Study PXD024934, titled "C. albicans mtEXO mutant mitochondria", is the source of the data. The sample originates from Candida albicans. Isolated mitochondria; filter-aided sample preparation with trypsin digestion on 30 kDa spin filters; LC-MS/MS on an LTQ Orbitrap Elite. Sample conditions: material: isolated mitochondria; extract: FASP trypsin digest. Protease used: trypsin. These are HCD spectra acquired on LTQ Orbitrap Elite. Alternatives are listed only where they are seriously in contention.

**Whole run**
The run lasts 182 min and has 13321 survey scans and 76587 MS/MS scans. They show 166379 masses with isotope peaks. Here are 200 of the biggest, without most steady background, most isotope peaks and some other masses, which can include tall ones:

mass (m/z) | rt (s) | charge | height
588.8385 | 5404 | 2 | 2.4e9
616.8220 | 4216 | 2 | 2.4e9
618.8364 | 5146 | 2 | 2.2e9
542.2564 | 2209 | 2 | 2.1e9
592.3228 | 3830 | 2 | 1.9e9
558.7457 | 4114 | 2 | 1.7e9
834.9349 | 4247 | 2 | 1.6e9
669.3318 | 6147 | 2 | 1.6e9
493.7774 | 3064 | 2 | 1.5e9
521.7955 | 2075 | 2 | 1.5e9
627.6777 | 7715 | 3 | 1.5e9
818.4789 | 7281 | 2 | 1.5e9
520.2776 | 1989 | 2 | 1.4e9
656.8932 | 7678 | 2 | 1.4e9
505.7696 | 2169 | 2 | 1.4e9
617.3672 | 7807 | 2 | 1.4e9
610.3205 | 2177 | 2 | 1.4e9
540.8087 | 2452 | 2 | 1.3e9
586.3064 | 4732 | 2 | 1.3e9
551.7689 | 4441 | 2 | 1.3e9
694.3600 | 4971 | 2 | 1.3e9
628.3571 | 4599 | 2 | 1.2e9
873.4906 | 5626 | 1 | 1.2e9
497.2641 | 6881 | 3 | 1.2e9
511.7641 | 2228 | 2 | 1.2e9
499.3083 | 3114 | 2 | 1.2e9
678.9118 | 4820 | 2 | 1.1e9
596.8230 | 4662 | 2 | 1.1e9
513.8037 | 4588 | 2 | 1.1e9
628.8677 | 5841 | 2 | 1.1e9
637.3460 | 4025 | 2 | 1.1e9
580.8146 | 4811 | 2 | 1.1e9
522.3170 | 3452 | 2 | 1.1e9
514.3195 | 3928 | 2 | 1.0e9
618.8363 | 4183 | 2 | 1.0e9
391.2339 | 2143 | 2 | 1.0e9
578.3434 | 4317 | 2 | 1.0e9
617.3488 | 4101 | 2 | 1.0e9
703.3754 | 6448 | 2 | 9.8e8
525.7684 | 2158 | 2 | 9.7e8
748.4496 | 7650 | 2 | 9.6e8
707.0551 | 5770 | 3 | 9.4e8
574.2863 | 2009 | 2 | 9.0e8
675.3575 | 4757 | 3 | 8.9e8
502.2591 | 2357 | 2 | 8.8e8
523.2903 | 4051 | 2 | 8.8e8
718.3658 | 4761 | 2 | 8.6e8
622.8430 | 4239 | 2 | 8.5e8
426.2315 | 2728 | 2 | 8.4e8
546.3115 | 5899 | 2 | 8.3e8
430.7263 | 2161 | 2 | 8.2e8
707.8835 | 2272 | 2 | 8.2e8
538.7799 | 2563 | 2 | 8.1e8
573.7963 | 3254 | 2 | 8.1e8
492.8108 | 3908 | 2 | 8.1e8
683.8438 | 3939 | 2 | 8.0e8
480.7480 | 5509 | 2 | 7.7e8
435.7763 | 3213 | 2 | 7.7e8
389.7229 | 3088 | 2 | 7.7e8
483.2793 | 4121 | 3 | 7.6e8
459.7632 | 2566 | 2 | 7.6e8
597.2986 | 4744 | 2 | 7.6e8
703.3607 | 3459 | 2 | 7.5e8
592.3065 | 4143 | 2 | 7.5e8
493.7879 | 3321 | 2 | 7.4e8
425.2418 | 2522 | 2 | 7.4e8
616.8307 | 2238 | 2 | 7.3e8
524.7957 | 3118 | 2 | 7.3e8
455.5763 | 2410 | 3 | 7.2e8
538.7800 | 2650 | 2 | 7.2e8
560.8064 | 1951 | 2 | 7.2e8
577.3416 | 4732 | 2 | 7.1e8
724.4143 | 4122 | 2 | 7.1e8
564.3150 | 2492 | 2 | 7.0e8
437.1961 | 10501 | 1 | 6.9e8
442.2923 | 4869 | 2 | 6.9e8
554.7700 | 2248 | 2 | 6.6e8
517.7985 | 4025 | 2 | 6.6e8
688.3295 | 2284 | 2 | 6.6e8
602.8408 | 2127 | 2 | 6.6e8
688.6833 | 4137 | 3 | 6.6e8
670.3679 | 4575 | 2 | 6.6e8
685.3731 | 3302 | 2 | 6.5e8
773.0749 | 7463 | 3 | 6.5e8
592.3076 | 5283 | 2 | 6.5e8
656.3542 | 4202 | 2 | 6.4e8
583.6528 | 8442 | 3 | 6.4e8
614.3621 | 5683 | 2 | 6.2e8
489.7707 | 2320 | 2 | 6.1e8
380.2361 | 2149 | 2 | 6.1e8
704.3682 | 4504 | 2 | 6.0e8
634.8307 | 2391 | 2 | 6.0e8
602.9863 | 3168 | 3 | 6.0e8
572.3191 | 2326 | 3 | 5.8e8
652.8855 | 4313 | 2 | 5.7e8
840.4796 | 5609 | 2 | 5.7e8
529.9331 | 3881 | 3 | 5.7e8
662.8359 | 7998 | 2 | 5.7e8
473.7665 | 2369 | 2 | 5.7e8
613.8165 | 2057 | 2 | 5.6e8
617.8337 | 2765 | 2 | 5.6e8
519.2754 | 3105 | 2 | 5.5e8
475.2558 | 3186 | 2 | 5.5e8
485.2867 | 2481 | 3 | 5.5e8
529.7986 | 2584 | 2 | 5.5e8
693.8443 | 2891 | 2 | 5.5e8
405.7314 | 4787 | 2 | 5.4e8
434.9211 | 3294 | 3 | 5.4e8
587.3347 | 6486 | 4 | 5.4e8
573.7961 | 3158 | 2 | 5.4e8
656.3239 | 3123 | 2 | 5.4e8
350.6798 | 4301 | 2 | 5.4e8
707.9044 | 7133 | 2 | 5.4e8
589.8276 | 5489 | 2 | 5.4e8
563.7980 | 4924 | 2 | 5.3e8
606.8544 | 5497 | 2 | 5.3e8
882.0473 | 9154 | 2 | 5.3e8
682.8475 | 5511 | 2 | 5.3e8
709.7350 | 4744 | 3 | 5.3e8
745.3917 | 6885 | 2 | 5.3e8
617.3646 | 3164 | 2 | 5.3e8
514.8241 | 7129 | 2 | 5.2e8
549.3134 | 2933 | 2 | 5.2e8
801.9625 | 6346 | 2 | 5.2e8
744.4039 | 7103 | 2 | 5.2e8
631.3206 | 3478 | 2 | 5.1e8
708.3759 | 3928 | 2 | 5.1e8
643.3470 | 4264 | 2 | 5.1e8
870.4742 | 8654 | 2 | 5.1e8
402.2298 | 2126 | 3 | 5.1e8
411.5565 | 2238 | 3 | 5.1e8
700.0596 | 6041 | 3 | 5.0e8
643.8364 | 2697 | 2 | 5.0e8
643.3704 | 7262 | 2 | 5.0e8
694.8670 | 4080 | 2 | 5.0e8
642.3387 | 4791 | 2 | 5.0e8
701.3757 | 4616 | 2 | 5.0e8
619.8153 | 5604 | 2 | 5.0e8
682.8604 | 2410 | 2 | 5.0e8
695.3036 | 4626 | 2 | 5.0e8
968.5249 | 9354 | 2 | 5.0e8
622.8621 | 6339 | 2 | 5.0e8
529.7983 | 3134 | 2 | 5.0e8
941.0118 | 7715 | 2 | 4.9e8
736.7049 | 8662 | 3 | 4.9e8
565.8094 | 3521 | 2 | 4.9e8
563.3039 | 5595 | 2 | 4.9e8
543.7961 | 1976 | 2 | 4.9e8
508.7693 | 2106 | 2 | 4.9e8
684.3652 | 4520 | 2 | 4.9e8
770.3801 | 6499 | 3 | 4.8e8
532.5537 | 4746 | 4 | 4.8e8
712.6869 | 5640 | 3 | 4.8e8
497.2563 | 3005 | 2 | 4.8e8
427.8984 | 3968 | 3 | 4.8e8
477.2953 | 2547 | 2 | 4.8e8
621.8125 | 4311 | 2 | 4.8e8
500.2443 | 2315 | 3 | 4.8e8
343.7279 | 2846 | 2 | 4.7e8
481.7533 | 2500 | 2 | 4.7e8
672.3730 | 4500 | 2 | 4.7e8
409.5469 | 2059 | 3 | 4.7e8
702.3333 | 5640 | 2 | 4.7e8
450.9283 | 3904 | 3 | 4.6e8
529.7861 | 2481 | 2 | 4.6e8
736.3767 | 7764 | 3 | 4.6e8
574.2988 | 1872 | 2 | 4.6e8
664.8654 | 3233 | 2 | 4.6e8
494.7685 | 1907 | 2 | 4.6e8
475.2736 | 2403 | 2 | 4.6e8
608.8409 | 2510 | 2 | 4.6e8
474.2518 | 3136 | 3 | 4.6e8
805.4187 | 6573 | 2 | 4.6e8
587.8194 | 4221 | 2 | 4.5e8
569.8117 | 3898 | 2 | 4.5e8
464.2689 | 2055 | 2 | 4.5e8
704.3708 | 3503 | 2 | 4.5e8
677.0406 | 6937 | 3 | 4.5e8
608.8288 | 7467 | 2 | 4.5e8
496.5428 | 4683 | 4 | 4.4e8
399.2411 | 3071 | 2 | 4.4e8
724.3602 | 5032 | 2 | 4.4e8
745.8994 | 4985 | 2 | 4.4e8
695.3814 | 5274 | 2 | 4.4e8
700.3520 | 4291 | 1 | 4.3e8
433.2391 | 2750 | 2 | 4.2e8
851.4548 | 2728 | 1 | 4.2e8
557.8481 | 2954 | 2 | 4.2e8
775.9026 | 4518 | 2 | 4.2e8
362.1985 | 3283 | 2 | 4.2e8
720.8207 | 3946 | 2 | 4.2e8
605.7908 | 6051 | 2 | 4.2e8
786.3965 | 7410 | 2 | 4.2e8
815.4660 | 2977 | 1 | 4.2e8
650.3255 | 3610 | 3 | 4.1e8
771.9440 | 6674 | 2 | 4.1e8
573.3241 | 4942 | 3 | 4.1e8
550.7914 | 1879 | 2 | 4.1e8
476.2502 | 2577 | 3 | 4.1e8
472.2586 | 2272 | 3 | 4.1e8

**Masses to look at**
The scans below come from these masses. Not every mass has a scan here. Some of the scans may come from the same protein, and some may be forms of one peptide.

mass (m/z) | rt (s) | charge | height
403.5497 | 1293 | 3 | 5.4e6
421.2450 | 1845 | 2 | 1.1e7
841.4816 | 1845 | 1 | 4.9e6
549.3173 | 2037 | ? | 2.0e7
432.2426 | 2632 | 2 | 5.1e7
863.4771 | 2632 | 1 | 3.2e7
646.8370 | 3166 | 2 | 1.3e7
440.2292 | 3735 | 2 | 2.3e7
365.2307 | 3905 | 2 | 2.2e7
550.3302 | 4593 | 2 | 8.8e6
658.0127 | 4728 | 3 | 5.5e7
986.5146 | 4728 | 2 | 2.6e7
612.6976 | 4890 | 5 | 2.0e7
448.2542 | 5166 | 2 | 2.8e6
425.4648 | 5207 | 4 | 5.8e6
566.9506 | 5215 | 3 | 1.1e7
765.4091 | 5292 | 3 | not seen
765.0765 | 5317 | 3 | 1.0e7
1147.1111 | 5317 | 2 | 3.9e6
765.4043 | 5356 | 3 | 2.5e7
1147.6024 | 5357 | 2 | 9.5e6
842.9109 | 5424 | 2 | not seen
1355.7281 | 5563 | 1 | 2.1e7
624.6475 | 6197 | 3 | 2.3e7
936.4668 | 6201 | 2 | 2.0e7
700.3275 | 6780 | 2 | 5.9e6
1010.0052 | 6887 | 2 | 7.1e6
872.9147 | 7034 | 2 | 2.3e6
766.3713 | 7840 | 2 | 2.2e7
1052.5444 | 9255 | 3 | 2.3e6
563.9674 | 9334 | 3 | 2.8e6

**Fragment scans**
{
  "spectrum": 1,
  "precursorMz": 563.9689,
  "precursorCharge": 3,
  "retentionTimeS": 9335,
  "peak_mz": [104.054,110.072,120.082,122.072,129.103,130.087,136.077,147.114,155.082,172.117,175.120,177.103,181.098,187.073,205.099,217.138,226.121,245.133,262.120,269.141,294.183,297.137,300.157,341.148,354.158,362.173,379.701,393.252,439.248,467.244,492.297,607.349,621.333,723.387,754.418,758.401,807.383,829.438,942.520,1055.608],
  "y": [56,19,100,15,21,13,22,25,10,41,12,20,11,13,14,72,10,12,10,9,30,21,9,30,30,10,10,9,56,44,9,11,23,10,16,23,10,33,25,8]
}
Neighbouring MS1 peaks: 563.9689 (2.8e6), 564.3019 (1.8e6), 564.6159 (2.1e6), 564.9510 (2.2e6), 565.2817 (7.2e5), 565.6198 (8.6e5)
Matched peaks:
104.05 → immonium M
110.07 → immonium H
120.08 → immonium F
175.12 → y1
177.10 → internal GF-CO
187.07 → internal GE
205.10 → internal GF
217.14 → a2
245.13 → b2
262.12 → internal GFG
300.16 → internal GEI
379.70 → y6 2+
492.30 → y4
723.39 → y13 2+
758.40 → y6
829.44 → y7
942.52 → y8
1055.61 → y9
Match: MLGFGEILAHEIGFR (99%)
Source protein: Mim1p (MIM1, A0A1D8PSS3)

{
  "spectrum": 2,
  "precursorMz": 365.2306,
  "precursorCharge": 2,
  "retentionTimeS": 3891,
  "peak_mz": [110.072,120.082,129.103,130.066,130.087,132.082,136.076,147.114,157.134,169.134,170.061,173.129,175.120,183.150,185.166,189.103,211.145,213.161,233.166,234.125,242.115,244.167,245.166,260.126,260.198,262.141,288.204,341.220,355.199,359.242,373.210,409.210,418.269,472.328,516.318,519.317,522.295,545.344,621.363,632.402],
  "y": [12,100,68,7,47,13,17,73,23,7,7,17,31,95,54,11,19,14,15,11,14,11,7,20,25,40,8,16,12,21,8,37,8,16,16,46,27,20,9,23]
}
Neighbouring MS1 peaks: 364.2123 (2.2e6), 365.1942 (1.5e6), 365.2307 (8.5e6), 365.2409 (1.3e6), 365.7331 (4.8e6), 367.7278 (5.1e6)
Matched peaks:
129.10 → y1-H2O
130.09 → y1-NH3
147.11 → y1
260.20 → y2
355.20 → b4-H2O
373.21 → b4
Match: TIASPIK (55%) / none of these (45%)
Source protein: Predicted GPI-anchored protein 11 (PGA11, Q5ACN3), if the peptide is right

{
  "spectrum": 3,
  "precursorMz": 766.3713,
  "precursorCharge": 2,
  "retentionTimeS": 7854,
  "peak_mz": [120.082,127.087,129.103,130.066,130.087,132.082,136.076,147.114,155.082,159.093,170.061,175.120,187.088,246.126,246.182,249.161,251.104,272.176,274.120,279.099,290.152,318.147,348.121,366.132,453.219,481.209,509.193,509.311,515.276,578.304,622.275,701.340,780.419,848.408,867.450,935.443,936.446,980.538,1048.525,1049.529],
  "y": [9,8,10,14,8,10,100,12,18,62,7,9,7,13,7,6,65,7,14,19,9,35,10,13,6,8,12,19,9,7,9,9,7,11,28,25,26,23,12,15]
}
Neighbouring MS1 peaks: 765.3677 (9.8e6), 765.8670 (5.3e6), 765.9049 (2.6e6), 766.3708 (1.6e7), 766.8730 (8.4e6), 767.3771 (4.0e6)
Matched peaks:
129.10 → y1-H2O
130.09 → y1-NH3
136.08 → immonium Y
147.11 → y1
159.09 → immonium W
246.13 → internal SW-CO
246.18 → y2
251.10 → a2
274.12 → internal SW
279.10 → b2
348.12 → b3-H2O
366.13 → b3
509.19 → internal SYEE
780.42 → y6
867.45 → y7
980.54 → y8
Match: DYSWLSYEEIVK (99%)
Source protein: Large ribosomal subunit protein bL28m (CAALFM_C203950WA, Q5AHG8)

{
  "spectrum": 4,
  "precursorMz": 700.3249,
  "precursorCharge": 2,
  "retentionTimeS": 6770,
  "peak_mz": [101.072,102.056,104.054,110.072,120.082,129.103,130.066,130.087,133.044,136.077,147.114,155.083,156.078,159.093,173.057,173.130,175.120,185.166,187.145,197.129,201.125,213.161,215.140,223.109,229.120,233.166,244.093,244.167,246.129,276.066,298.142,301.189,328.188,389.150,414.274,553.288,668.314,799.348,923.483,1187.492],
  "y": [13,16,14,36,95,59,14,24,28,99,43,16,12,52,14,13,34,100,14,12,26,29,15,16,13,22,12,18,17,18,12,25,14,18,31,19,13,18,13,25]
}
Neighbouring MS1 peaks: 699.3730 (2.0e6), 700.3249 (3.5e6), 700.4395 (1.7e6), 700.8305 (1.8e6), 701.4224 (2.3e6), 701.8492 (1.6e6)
Matched peaks:
104.05 → immonium M
120.08 → immonium F
129.10 → y1-H2O
130.09 → y1-NH3
133.04 → immonium C(cam)
147.11 → y1
185.17 → a2
213.16 → b2
328.19 → b3
389.15 → internal IDC(+57.02)
553.29 → y4
668.31 → y5
799.35 → y6
1187.49 → y9
Match: VIDC(+57.02)LMDC(+57.02)FVK (99%)
Source protein: Hgh1p (HGH1, Q5AMR0)

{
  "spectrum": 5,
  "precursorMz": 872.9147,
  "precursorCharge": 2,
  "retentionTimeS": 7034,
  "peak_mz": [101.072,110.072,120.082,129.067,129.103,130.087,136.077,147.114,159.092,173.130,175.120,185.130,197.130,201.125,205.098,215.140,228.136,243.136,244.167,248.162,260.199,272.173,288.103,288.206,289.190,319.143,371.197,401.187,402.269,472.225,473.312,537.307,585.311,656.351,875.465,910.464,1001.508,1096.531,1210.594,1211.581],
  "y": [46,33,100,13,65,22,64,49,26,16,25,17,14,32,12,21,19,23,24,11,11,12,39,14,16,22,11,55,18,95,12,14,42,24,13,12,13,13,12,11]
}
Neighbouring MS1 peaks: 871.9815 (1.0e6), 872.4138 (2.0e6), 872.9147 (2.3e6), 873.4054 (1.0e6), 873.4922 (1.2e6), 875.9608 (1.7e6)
Matched peaks:
101.07 → immonium Q
120.08 → immonium F
129.10 → y1-H2O
130.09 → y1-NH3
136.08 → immonium Y
147.11 → y1
159.09 → immonium W
215.14 → a2
243.14 → b2
248.16 → y2
371.20 → b3
910.46 → y8
1096.53 → y9
1211.58 → y10
Match: LEQYN(+0.98)WDFSELATK (45%) / LEQYNWDFSELATK picked at isotope +1 (45%) / FGNFNYDSYVNYIK picked at isotope +1 (10%)
Source protein: Large ribosomal subunit protein bL28m (CAALFM_C203950WA, Q5AHG8)

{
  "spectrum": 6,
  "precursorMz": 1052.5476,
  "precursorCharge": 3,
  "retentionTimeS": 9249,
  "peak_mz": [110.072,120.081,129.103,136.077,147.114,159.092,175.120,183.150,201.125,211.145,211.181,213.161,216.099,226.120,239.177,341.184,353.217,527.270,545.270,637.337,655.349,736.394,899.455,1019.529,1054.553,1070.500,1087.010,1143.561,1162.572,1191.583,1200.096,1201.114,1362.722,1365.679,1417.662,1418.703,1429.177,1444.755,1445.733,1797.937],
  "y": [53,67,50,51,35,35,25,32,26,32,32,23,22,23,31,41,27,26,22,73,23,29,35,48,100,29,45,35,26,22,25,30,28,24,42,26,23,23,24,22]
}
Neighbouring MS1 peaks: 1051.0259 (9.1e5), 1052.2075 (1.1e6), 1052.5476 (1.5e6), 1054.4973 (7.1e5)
Matched peaks: none made
Match: not identified

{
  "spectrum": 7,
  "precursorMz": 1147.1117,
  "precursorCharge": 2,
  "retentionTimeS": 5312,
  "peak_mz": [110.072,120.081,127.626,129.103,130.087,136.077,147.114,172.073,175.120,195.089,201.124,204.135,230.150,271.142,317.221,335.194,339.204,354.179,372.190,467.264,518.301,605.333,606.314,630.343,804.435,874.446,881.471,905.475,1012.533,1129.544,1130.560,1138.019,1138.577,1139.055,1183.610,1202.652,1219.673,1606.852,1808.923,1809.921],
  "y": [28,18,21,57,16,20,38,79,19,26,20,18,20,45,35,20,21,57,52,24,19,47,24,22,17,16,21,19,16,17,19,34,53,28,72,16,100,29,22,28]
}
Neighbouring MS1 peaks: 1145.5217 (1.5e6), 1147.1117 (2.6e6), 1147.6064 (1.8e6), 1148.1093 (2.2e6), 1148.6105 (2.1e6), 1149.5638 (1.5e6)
Matched peaks:
129.10 → y1-H2O
130.09 → y1-NH3
136.08 → immonium Y
147.11 → y1
172.07 → b2
201.12 → internal VT
230.15 → internal TK
271.14 → b3
317.22 → y3
339.20 → internal PIQ
354.18 → b4-H2O
372.19 → b4
467.26 → b5-H2O
518.30 → y5
605.33 → y6
881.47 → y8
1138.58 → precursor-NH3 2+
1202.65 → y11-NH3
1219.67 → y11
1808.92 → y17
1809.92 → y17 iso1
Match: GNVTLSDGTTKPIQYISSNGLK (99%)
Source protein: Large ribosomal subunit protein bL28m (CAALFM_C203950WA, Q5AHG8)

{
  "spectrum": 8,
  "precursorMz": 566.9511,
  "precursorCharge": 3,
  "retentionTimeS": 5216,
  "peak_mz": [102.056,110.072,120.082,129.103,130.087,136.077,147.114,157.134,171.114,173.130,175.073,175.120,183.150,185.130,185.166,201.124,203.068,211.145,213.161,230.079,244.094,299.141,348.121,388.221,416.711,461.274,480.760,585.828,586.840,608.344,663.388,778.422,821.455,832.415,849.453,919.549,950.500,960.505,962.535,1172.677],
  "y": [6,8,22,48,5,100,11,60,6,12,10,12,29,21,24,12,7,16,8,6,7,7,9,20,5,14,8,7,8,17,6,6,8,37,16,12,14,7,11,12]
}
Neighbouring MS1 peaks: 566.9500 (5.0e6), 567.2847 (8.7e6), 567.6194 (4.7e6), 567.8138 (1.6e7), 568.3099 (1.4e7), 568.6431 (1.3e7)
Matched peaks:
102.06 → immonium E
110.07 → immonium H
120.08 → immonium F
136.08 → immonium Y
175.07 → a2
175.12 → y1
203.07 → b2
348.12 → b3-H2O
416.71 → y6 2+
480.76 → y7 2+
585.83 → y9 2+
832.42 → y6
960.51 → y7
Match: DSYYPIKPFHFER (90%)
Source protein: Large ribosomal subunit protein bL28m (CAALFM_C203950WA, Q5AHG8)
Likely interfering peptide: AIENVFSNIK [z=2] - y1 147.11, b2 185.13, y4 461.27, y5 608.34, y7 821.46, y8 950.50

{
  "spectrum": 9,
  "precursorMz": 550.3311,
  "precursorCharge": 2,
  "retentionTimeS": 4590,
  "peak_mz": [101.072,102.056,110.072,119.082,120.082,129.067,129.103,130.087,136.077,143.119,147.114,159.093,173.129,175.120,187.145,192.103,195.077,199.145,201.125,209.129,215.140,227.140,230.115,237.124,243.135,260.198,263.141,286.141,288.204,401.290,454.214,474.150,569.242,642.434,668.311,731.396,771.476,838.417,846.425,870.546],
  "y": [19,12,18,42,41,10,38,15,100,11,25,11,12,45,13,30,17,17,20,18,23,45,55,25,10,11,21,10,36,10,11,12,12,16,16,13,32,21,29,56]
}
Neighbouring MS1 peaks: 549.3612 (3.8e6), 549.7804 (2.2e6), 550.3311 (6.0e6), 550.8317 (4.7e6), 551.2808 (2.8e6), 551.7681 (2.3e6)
Matched peaks:
101.07 → immonium Q
102.06 → immonium E
175.12 → y1
230.12 → b2
288.20 → y2
401.29 → y3
642.43 → y5
771.48 → y6
870.55 → y7
Match: TQVEQILLR (99%)
Source protein: Mediator of RNA polymerase II transcription subunit 1 (MED1, Q5AHH0)

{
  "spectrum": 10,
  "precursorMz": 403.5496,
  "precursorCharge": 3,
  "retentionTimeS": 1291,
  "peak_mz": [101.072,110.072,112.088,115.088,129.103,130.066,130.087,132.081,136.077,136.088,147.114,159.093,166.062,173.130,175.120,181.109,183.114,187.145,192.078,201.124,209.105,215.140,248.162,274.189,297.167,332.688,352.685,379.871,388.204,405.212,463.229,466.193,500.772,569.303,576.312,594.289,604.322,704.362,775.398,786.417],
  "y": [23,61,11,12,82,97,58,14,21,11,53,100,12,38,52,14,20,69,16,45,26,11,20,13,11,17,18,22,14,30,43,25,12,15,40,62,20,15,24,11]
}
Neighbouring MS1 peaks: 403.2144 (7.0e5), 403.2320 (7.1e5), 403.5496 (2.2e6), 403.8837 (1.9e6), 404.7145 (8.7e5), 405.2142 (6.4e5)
Matched peaks:
101.07 → immonium Q
110.07 → immonium H
112.09 → immonium R-NH3
129.10 → y1-H2O
130.09 → y1-NH3
147.11 → y1
159.09 → immonium W
181.11 → a2
209.11 → b2
248.16 → y2
379.87 → y9 3+
388.20 → b7 2+
500.77 → y8 2+
569.30 → y9 2+
775.40 → b7
Match: AHRPNAQWTK (98%)
Source protein: Large ribosomal subunit protein bL28m (CAALFM_C203950WA, Q5AHG8)

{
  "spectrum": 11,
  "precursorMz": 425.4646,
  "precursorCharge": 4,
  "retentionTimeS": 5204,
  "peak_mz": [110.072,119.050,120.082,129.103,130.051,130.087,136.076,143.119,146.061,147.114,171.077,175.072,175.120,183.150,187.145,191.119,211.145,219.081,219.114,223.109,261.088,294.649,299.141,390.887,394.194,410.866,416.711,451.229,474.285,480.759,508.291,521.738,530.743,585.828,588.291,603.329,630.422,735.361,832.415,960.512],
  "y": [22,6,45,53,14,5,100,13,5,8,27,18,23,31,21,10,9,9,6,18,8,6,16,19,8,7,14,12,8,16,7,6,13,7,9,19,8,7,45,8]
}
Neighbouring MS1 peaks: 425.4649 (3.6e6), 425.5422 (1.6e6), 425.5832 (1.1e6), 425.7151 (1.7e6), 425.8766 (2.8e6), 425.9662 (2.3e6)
The same neutral mass as scan 8, in a different charge state and at about the same time. Shared peaks include that scan's y1, y6, y6 2+, y7, y7 2+ and y9 2+.
Matched peaks:
110.07 → immonium H
120.08 → immonium F
136.08 → immonium Y
175.07 → a2
175.12 → y1
183.15 → internal PI-CO
211.15 → internal PI
294.65 → y4 2+
390.89 → y9 3+
416.71 → y6 2+
451.23 → y3
480.76 → y7 2+
585.83 → y9 2+
588.29 → y4
735.36 → y5
832.42 → y6
960.51 → y7
Match: DSYYPIKPFHFER (99%)
Source protein: Large ribosomal subunit protein bL28m (CAALFM_C203950WA, Q5AHG8)

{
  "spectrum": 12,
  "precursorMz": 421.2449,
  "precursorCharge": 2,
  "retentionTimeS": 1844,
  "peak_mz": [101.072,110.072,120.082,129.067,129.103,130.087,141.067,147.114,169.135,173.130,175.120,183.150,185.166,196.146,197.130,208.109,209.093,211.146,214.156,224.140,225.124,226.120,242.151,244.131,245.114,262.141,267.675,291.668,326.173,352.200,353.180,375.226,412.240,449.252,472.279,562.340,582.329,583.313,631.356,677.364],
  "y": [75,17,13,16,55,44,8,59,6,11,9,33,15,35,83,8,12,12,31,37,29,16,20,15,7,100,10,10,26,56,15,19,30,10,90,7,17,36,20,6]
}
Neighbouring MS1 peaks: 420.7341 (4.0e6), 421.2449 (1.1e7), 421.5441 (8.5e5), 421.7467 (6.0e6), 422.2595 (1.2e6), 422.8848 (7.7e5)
Matched peaks:
101.07 → a1
129.10 → y1-H2O
130.09 → y1-NH3
147.11 → y1
183.15 → internal PI-CO
211.15 → internal PI
214.16 → a2
224.14 → b2-H2O
225.12 → b2-NH3
226.12 → internal QP
242.15 → b2
244.13 → y2-H2O
245.11 → y2-NH3
262.14 → y2
291.67 → y5-H2O 2+
326.17 → internal PID
352.20 → b3-H2O
375.23 → y3
412.24 → precursor-H2O 2+
449.25 → b4-H2O
472.28 → y4
562.34 → b5-H2O
582.33 → y5-H2O
583.31 → y5-NH3
677.36 → b6-H2O
Match: QLQPIDK (99%)
Source protein: Large ribosomal subunit protein bL28m (CAALFM_C203950WA, Q5AHG8)

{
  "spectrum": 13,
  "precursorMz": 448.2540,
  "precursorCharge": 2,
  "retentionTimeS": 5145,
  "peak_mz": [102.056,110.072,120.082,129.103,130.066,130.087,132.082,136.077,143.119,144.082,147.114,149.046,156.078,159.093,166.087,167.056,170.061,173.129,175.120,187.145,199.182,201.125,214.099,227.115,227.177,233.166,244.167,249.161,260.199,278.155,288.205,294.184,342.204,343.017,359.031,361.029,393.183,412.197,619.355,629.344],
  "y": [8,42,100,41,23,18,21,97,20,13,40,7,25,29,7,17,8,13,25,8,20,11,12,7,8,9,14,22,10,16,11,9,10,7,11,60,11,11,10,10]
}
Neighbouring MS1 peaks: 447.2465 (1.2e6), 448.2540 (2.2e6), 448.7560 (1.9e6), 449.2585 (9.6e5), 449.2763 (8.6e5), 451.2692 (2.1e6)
Matched peaks:
129.10 → y1-H2O
130.09 → y1-NH3
136.08 → immonium Y
147.11 → y1
249.16 → a2
278.16 → y2
342.20 → internal IID
393.18 → y3
619.36 → y5
Match: YLIIDMK (65%) / none of these (35%)
Source protein: STAS domain-containing protein (CAALFM_CR01320CA, A0A1D8PRZ2), if the peptide is right

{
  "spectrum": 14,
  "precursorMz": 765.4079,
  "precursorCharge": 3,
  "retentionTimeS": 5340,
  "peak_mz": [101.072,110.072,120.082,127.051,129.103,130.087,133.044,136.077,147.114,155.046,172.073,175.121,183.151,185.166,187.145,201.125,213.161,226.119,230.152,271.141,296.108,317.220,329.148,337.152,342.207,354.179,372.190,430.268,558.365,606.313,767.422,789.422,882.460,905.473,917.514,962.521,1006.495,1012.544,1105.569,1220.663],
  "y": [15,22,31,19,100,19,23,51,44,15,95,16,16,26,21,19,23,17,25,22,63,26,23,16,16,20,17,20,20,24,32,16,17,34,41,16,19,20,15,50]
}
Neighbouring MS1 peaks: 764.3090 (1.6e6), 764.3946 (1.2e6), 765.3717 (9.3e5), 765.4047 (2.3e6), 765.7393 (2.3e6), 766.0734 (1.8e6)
Relative to scan 7, this peptide measures about 0.99 Da heavier. Recurring here: scan 7's b2, b3, b4, y1 and y3. Shifted by that mass: scan 7's y6 to 606.31, y8 to 882.46, y11 to 1220.66.
Matched peaks:
101.07 → immonium Q
129.10 → y1-H2O
130.09 → y1-NH3
136.08 → immonium Y
147.11 → y1
155.05 → b2-NH3
172.07 → b2
201.13 → internal VT
230.15 → internal TK
271.14 → b3
317.22 → y3
354.18 → b4-H2O
372.19 → b4
606.31 → y6
767.42 → y14-NH3 2+
882.46 → y8
905.47 → y17 2+
1012.54 → y19 2+
1220.66 → y11
Match: GNVTLSDGTTKPIQYISSN(+0.98)GLK (85%) / none of these (15%)
Source protein: Large ribosomal subunit protein bL28m (CAALFM_C203950WA, Q5AHG8)

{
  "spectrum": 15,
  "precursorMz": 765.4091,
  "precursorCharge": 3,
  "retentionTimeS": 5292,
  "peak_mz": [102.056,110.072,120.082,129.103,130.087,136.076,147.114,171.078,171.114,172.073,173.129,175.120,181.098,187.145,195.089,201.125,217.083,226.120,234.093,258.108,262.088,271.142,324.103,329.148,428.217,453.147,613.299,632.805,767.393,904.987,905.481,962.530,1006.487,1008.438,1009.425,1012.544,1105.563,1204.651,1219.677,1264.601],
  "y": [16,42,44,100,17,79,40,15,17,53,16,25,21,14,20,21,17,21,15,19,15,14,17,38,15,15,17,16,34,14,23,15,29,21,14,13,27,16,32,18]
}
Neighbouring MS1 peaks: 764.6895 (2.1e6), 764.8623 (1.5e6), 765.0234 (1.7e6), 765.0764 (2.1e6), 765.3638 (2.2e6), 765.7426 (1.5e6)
Matched peaks:
129.10 → y1-H2O
130.09 → y1-NH3
136.08 → immonium Y
147.11 → y1
172.07 → b2
271.14 → b3
904.99 → y17 2+
905.48 → y17 2+ iso1
1219.68 → y11
Match: GNVTLSDGTTKPIQYISSNGLK picked at isotope +1 (55%) / none of these (45%)
Source protein: Large ribosomal subunit protein bL28m (CAALFM_C203950WA, Q5AHG8), if the peptide is right

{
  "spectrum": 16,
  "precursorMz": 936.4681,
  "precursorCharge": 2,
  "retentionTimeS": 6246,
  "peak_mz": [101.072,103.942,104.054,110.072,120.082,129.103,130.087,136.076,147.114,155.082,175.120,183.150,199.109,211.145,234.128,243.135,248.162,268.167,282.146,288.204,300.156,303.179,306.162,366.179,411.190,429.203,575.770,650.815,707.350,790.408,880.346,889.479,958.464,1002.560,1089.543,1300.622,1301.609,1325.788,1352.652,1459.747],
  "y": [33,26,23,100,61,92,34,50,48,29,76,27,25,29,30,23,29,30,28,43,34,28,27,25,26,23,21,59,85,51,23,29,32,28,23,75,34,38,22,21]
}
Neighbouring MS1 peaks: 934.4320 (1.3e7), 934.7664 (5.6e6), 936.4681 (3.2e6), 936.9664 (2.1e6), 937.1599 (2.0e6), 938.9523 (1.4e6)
Matched peaks:
101.07 → immonium Q
120.08 → immonium F
129.10 → y1-H2O
130.09 → y1-NH3
136.08 → immonium Y
147.11 → y1
248.16 → y2
Match: KLEQYNWDFSELATK (60%) / none of these (40%)
Source protein: Large ribosomal subunit protein bL28m (CAALFM_C203950WA, Q5AHG8), if the peptide is right

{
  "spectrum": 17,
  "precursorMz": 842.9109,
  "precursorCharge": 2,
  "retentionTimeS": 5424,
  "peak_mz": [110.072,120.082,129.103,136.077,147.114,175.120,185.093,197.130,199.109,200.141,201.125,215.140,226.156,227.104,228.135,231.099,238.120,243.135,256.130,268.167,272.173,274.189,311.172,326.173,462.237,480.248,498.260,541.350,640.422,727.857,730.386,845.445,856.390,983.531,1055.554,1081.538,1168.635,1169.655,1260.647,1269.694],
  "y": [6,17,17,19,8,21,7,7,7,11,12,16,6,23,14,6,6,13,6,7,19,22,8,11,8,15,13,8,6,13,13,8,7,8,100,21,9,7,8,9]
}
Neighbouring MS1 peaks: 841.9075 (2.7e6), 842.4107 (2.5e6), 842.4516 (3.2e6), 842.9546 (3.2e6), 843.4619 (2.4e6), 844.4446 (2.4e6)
Matched peaks:
120.08 → immonium F
136.08 → immonium Y
175.12 → y1
201.13 → a2
272.17 → y2
326.17 → b3
727.86 → y11 2+
856.39 → y6
1081.54 → y8
Match: DLPEFPKYEYEPR picked at isotope +2 (99%)
Source protein: Large ribosomal subunit protein bL28m (CAALFM_C203950WA, Q5AHG8)

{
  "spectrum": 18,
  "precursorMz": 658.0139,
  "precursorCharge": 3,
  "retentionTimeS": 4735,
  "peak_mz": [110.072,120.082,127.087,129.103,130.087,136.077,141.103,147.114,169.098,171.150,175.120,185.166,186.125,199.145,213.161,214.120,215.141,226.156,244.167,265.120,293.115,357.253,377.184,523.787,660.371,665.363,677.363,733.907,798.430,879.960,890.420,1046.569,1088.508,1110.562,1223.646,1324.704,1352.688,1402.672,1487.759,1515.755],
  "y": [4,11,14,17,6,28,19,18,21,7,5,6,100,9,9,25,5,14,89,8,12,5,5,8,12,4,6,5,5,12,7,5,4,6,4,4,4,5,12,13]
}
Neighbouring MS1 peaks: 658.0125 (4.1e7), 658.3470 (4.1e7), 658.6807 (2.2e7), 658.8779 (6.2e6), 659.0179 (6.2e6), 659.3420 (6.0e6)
Matched peaks:
129.10 → y1-H2O
130.09 → y1-NH3
136.08 → immonium Y
147.11 → y1
186.13 → a2
214.12 → b2
226.16 → y2-H2O
244.17 → y2
265.12 → internal YE-CO
293.12 → internal YE
357.25 → y3
377.18 → b3
677.36 → y12 2+
733.91 → y13 2+
798.43 → y14 2+
879.96 → y15 2+
Match: NVYEIGQERPDNISIPK (90%)
Source protein: Large ribosomal subunit protein bL28m (CAALFM_C203950WA, Q5AHG8)

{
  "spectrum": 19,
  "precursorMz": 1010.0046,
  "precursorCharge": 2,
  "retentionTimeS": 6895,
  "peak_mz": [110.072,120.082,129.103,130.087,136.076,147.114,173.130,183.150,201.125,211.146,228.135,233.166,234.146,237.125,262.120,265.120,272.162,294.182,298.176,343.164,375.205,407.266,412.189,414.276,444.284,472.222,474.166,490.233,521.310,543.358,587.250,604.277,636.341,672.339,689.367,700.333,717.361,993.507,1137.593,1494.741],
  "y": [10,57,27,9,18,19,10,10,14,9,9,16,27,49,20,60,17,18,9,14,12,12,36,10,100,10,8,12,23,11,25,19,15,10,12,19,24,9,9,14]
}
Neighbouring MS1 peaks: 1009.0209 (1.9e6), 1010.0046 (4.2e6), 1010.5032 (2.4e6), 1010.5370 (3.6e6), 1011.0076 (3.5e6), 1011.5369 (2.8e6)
Matched peaks:
120.08 → immonium F
129.10 → y1-H2O
130.09 → y1-NH3
136.08 → immonium Y
147.11 → y1
173.13 → internal LS-CO
183.15 → internal PL-CO
201.13 → internal LS
211.15 → internal PL
234.15 → y2
237.13 → a2
265.12 → b2
298.18 → internal PLS
412.19 → b3
444.28 → y4
543.36 → y5
1494.74 → y13
Match: TYFITEQSYDEVVPLSK (90%)
Source protein: Hgh1p (HGH1, Q5AMR0)

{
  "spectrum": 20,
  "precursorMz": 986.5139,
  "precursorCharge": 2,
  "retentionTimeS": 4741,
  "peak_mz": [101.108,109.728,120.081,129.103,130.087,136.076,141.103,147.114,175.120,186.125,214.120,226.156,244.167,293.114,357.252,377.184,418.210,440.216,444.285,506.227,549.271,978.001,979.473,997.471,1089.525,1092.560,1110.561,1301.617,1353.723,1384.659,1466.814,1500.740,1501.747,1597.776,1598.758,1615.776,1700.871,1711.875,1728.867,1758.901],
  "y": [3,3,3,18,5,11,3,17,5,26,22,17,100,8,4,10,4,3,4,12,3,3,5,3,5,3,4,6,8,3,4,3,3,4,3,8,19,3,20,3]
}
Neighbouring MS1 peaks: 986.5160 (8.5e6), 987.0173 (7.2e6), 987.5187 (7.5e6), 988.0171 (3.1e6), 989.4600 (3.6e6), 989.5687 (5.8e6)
The same neutral mass as scan 18, at another charge and at about the same time. Shared peaks include scan 18's b2, b3, y1, y2 and y3.
Matched peaks:
101.11 → immonium K
129.10 → y1-H2O
130.09 → y1-NH3
136.08 → immonium Y
147.11 → y1
186.13 → a2
214.12 → b2
226.16 → y2-H2O
244.17 → y2
293.11 → internal YE
357.25 → y3
377.18 → b3
440.22 → internal PDNI
444.29 → y4
506.23 → b4
978.00 → precursor-NH3 2+
1301.62 → b11
1353.72 → y12
1466.81 → y13
1597.78 → b14-H2O
1598.76 → b14-NH3
1615.78 → b14
1700.87 → a15
1728.87 → b15
1758.90 → y15
Match: NVYEIGQERPDNISIPK (99%)
Source protein: Large ribosomal subunit protein bL28m (CAALFM_C203950WA, Q5AHG8)

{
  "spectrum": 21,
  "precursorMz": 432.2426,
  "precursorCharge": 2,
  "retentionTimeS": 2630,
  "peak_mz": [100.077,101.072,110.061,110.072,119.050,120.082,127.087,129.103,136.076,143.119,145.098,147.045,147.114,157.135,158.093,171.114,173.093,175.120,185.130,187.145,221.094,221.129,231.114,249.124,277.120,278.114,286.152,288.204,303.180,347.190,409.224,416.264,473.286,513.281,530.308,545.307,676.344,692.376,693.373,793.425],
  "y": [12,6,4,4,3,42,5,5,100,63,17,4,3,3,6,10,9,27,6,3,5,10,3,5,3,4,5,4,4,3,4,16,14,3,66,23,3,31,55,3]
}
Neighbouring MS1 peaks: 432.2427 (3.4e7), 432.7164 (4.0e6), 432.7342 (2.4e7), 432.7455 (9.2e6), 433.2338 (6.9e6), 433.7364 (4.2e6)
Matched peaks:
101.07 → immonium Q
136.08 → immonium Y
143.12 → a2
158.09 → y1-NH3
171.11 → b2
175.12 → y1
221.09 → internal YG
278.11 → internal YGG
286.15 → y2-NH3
303.18 → y2
347.19 → y6 2+
416.26 → y3
473.29 → y4
513.28 → y5-NH3
530.31 → y5
676.34 → y6-NH3
693.37 → y6
Match: GLYGGLQR (99%)
Source protein: Large ribosomal subunit protein bL28m (CAALFM_C203950WA, Q5AHG8)

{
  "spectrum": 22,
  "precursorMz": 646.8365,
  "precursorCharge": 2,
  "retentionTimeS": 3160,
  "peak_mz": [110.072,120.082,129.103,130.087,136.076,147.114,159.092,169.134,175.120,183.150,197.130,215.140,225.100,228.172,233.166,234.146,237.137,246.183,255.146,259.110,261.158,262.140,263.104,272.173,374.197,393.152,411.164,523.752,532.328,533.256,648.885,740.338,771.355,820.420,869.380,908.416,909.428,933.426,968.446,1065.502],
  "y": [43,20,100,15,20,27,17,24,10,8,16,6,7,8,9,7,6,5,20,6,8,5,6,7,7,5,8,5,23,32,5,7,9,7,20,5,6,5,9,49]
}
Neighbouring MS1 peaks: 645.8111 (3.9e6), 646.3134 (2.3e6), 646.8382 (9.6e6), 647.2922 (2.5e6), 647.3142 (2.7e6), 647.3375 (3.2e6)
Matched peaks:
110.07 → immonium H
120.08 → immonium F
129.10 → y1-H2O
130.09 → y1-NH3
136.08 → immonium Y
147.11 → y1
228.17 → y2-H2O
233.17 → a2
246.18 → y2
261.16 → b2
523.75 → b8 2+
933.43 → b7
Match: FINHEYEIVK picked at isotope +1 (50%) / FIN(+0.98)HEYEIVK (5%) / none of these (45%)
The 1 Da shift has two readings: isotope or deamidation.
Source protein: Mediator of RNA polymerase II transcription subunit 1 (MED1, Q5AHH0), if the peptide is right

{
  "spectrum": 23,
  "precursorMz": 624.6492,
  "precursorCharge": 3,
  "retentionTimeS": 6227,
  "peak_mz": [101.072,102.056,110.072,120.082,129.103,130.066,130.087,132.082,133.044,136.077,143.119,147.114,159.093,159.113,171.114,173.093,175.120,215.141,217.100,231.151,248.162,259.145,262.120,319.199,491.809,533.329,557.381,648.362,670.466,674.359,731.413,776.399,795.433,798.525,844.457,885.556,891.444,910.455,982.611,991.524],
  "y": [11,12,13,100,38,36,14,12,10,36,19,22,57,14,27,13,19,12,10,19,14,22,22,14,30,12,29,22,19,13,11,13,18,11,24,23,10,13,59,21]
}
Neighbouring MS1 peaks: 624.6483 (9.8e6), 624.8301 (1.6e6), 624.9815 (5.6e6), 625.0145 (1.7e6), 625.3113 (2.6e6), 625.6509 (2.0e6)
Matched peaks:
101.07 → immonium Q
102.06 → immonium E
120.08 → immonium F
129.10 → y1-H2O
130.09 → y1-NH3
136.08 → immonium Y
147.11 → y1
159.09 → immonium W
248.16 → y2
319.20 → y3
648.36 → y6
776.40 → b6
795.43 → y7
910.46 → y8
Match: KLEQYNWDFSELATK (99%)
Source protein: Large ribosomal subunit protein bL28m (CAALFM_C203950WA, Q5AHG8)

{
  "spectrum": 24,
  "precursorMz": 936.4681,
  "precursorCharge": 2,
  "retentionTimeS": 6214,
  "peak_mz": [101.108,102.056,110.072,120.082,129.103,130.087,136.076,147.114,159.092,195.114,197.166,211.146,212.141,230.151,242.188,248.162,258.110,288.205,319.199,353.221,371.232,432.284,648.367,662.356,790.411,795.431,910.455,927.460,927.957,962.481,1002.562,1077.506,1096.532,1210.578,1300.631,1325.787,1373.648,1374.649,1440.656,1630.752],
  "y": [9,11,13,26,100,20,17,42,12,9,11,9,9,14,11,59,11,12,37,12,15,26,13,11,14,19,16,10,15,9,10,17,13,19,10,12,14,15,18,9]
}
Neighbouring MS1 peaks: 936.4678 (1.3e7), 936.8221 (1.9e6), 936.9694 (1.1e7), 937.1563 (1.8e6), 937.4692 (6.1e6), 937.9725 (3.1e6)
Same neutral mass as scan 23, in a different charge state and at about the same time. Shared peaks include scan 23's y1, y2, y3, y6, y7 and y8.
Matched peaks:
101.11 → a1
102.06 → immonium E
120.08 → immonium F
129.10 → y1-H2O
130.09 → y1-NH3
136.08 → immonium Y
147.11 → y1
159.09 → immonium W
230.15 → y2-H2O
242.19 → b2
248.16 → y2
258.11 → internal EQ
319.20 → y3
353.22 → b3-H2O
371.23 → b3
432.28 → y4
648.37 → y6
662.36 → b5
795.43 → y7
910.46 → y8
927.46 → precursor-H2O 2+
927.96 → precursor-NH3 2+
962.48 → b7
1077.51 → b8
1096.53 → y9
1210.58 → y10
1373.65 → y11
1374.65 → y11 iso1
1440.66 → b11
1630.75 → y13
Match: KLEQYNWDFSELATK (99%)
Source protein: Large ribosomal subunit protein bL28m (CAALFM_C203950WA, Q5AHG8)

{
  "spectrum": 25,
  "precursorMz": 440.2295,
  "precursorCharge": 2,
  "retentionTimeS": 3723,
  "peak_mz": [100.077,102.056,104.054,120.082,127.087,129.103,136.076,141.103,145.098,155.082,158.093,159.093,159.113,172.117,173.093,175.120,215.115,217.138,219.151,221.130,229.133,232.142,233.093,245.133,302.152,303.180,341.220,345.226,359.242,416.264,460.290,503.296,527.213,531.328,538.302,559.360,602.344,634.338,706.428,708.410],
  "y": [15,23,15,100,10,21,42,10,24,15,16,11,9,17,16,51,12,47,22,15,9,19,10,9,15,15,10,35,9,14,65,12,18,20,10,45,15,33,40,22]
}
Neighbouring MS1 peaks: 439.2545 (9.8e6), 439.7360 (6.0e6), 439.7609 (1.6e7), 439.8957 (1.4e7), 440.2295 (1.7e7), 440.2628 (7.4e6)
Matched peaks:
136.08 → immonium Y
158.09 → y1-NH3
159.09 → immonium W
175.12 → y1
229.13 → y2-NH3
303.18 → y3
416.26 → y4
602.34 → y5
Match: YNWIGAR (98%)
Source protein: Mim1p (MIM1, A0A1D8PSS3)
Likely interfering peptide: ATFVTLAR [z=2] - b2 173.09, y3 359.24, y4 460.29, y5 559.36, y6 706.43

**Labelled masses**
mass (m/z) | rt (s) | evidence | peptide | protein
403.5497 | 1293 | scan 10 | AHRPNAQWTK | Large ribosomal subunit protein bL28m (Q5AHG8)
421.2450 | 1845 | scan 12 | QLQPIDK | Large ribosomal subunit protein bL28m (Q5AHG8)
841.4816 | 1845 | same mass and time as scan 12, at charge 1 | QLQPIDK | Large ribosomal subunit protein bL28m (Q5AHG8)
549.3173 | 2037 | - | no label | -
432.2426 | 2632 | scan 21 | GLYGGLQR | Large ribosomal subunit protein bL28m (Q5AHG8)
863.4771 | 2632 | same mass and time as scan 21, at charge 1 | GLYGGLQR | Large ribosomal subunit protein bL28m (Q5AHG8)
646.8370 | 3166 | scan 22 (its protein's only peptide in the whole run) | FINHEYEIVK picked at isotope +1 (only a guess) | MED1, if the peptide is right (rests on one peptide)
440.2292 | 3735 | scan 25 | YNWIGAR | MIM1
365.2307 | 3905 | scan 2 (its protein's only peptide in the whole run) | TIASPIK (uncertain) | PGA11, if the peptide is right (rests on one peptide)
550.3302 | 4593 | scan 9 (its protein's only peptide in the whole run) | TQVEQILLR | MED1 (rests on one peptide)
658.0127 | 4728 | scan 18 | NVYEIGQERPDNISIPK | Large ribosomal subunit protein bL28m (Q5AHG8)
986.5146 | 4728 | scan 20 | NVYEIGQERPDNISIPK | Large ribosomal subunit protein bL28m (Q5AHG8)
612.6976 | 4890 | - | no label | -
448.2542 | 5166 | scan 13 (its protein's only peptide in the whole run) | YLIIDMK (uncertain) | STAS domain-containing protein (A0A1D8PRZ2), if the peptide is right (rests on one peptide)
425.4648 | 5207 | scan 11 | DSYYPIKPFHFER | Large ribosomal subunit protein bL28m (Q5AHG8)
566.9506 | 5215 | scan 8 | DSYYPIKPFHFER | Large ribosomal subunit protein bL28m (Q5AHG8)
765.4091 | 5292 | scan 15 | GNVTLSDGTTKPIQYISSNGLK picked at isotope +1 (uncertain) | Large ribosomal subunit protein bL28m (Q5AHG8), if the peptide is right
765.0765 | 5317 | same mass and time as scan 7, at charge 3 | GNVTLSDGTTKPIQYISSNGLK | Large ribosomal subunit protein bL28m (Q5AHG8)
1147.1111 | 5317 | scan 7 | GNVTLSDGTTKPIQYISSNGLK | Large ribosomal subunit protein bL28m (Q5AHG8)
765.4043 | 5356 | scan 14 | GNVTLSDGTTKPIQYISSN(+0.98)GLK | Large ribosomal subunit protein bL28m (Q5AHG8)
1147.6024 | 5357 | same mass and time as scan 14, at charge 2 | GNVTLSDGTTKPIQYISSN(+0.98)GLK | Large ribosomal subunit protein bL28m (Q5AHG8)
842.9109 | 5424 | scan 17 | DLPEFPKYEYEPR picked at isotope +2 | Large ribosomal subunit protein bL28m (Q5AHG8)
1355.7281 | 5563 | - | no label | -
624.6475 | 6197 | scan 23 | KLEQYNWDFSELATK | Large ribosomal subunit protein bL28m (Q5AHG8)
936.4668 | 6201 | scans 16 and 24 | KLEQYNWDFSELATK | Large ribosomal subunit protein bL28m (Q5AHG8)
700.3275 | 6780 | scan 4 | VIDC(+57.02)LMDC(+57.02)FVK | HGH1
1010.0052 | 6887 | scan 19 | TYFITEQSYDEVVPLSK | HGH1
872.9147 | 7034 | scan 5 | LEQYN(+0.98)WDFSELATK (uncertain) | Large ribosomal subunit protein bL28m (Q5AHG8)
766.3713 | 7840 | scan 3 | DYSWLSYEEIVK | Large ribosomal subunit protein bL28m (Q5AHG8)
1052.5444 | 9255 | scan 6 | no label | -
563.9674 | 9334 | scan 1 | MLGFGEILAHEIGFR | MIM1

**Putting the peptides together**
- Scans 1 and 25: 2 peptides of Mim1p (MIM1, A0A1D8PSS3). These scans cover residues 89-110 of its 129 residues.
- Scans 3, 5, 7, 8, 10, 11, 12, 14, 17, 18, 20, 21, 23 and 24: 10 peptides of Large ribosomal subunit protein bL28m (CAALFM_C203950WA, Q5AHG8). These scans cover residues 46-82, 90-97, 113-122, 186-207 and 226-265 of its 265 residues. Scans 15 and 16 may belong here too.
- Scans 4 and 19: 2 peptides of Hgh1p (HGH1, Q5AMR0). These scans cover residues 143-153 and 183-199 of its 362 residues.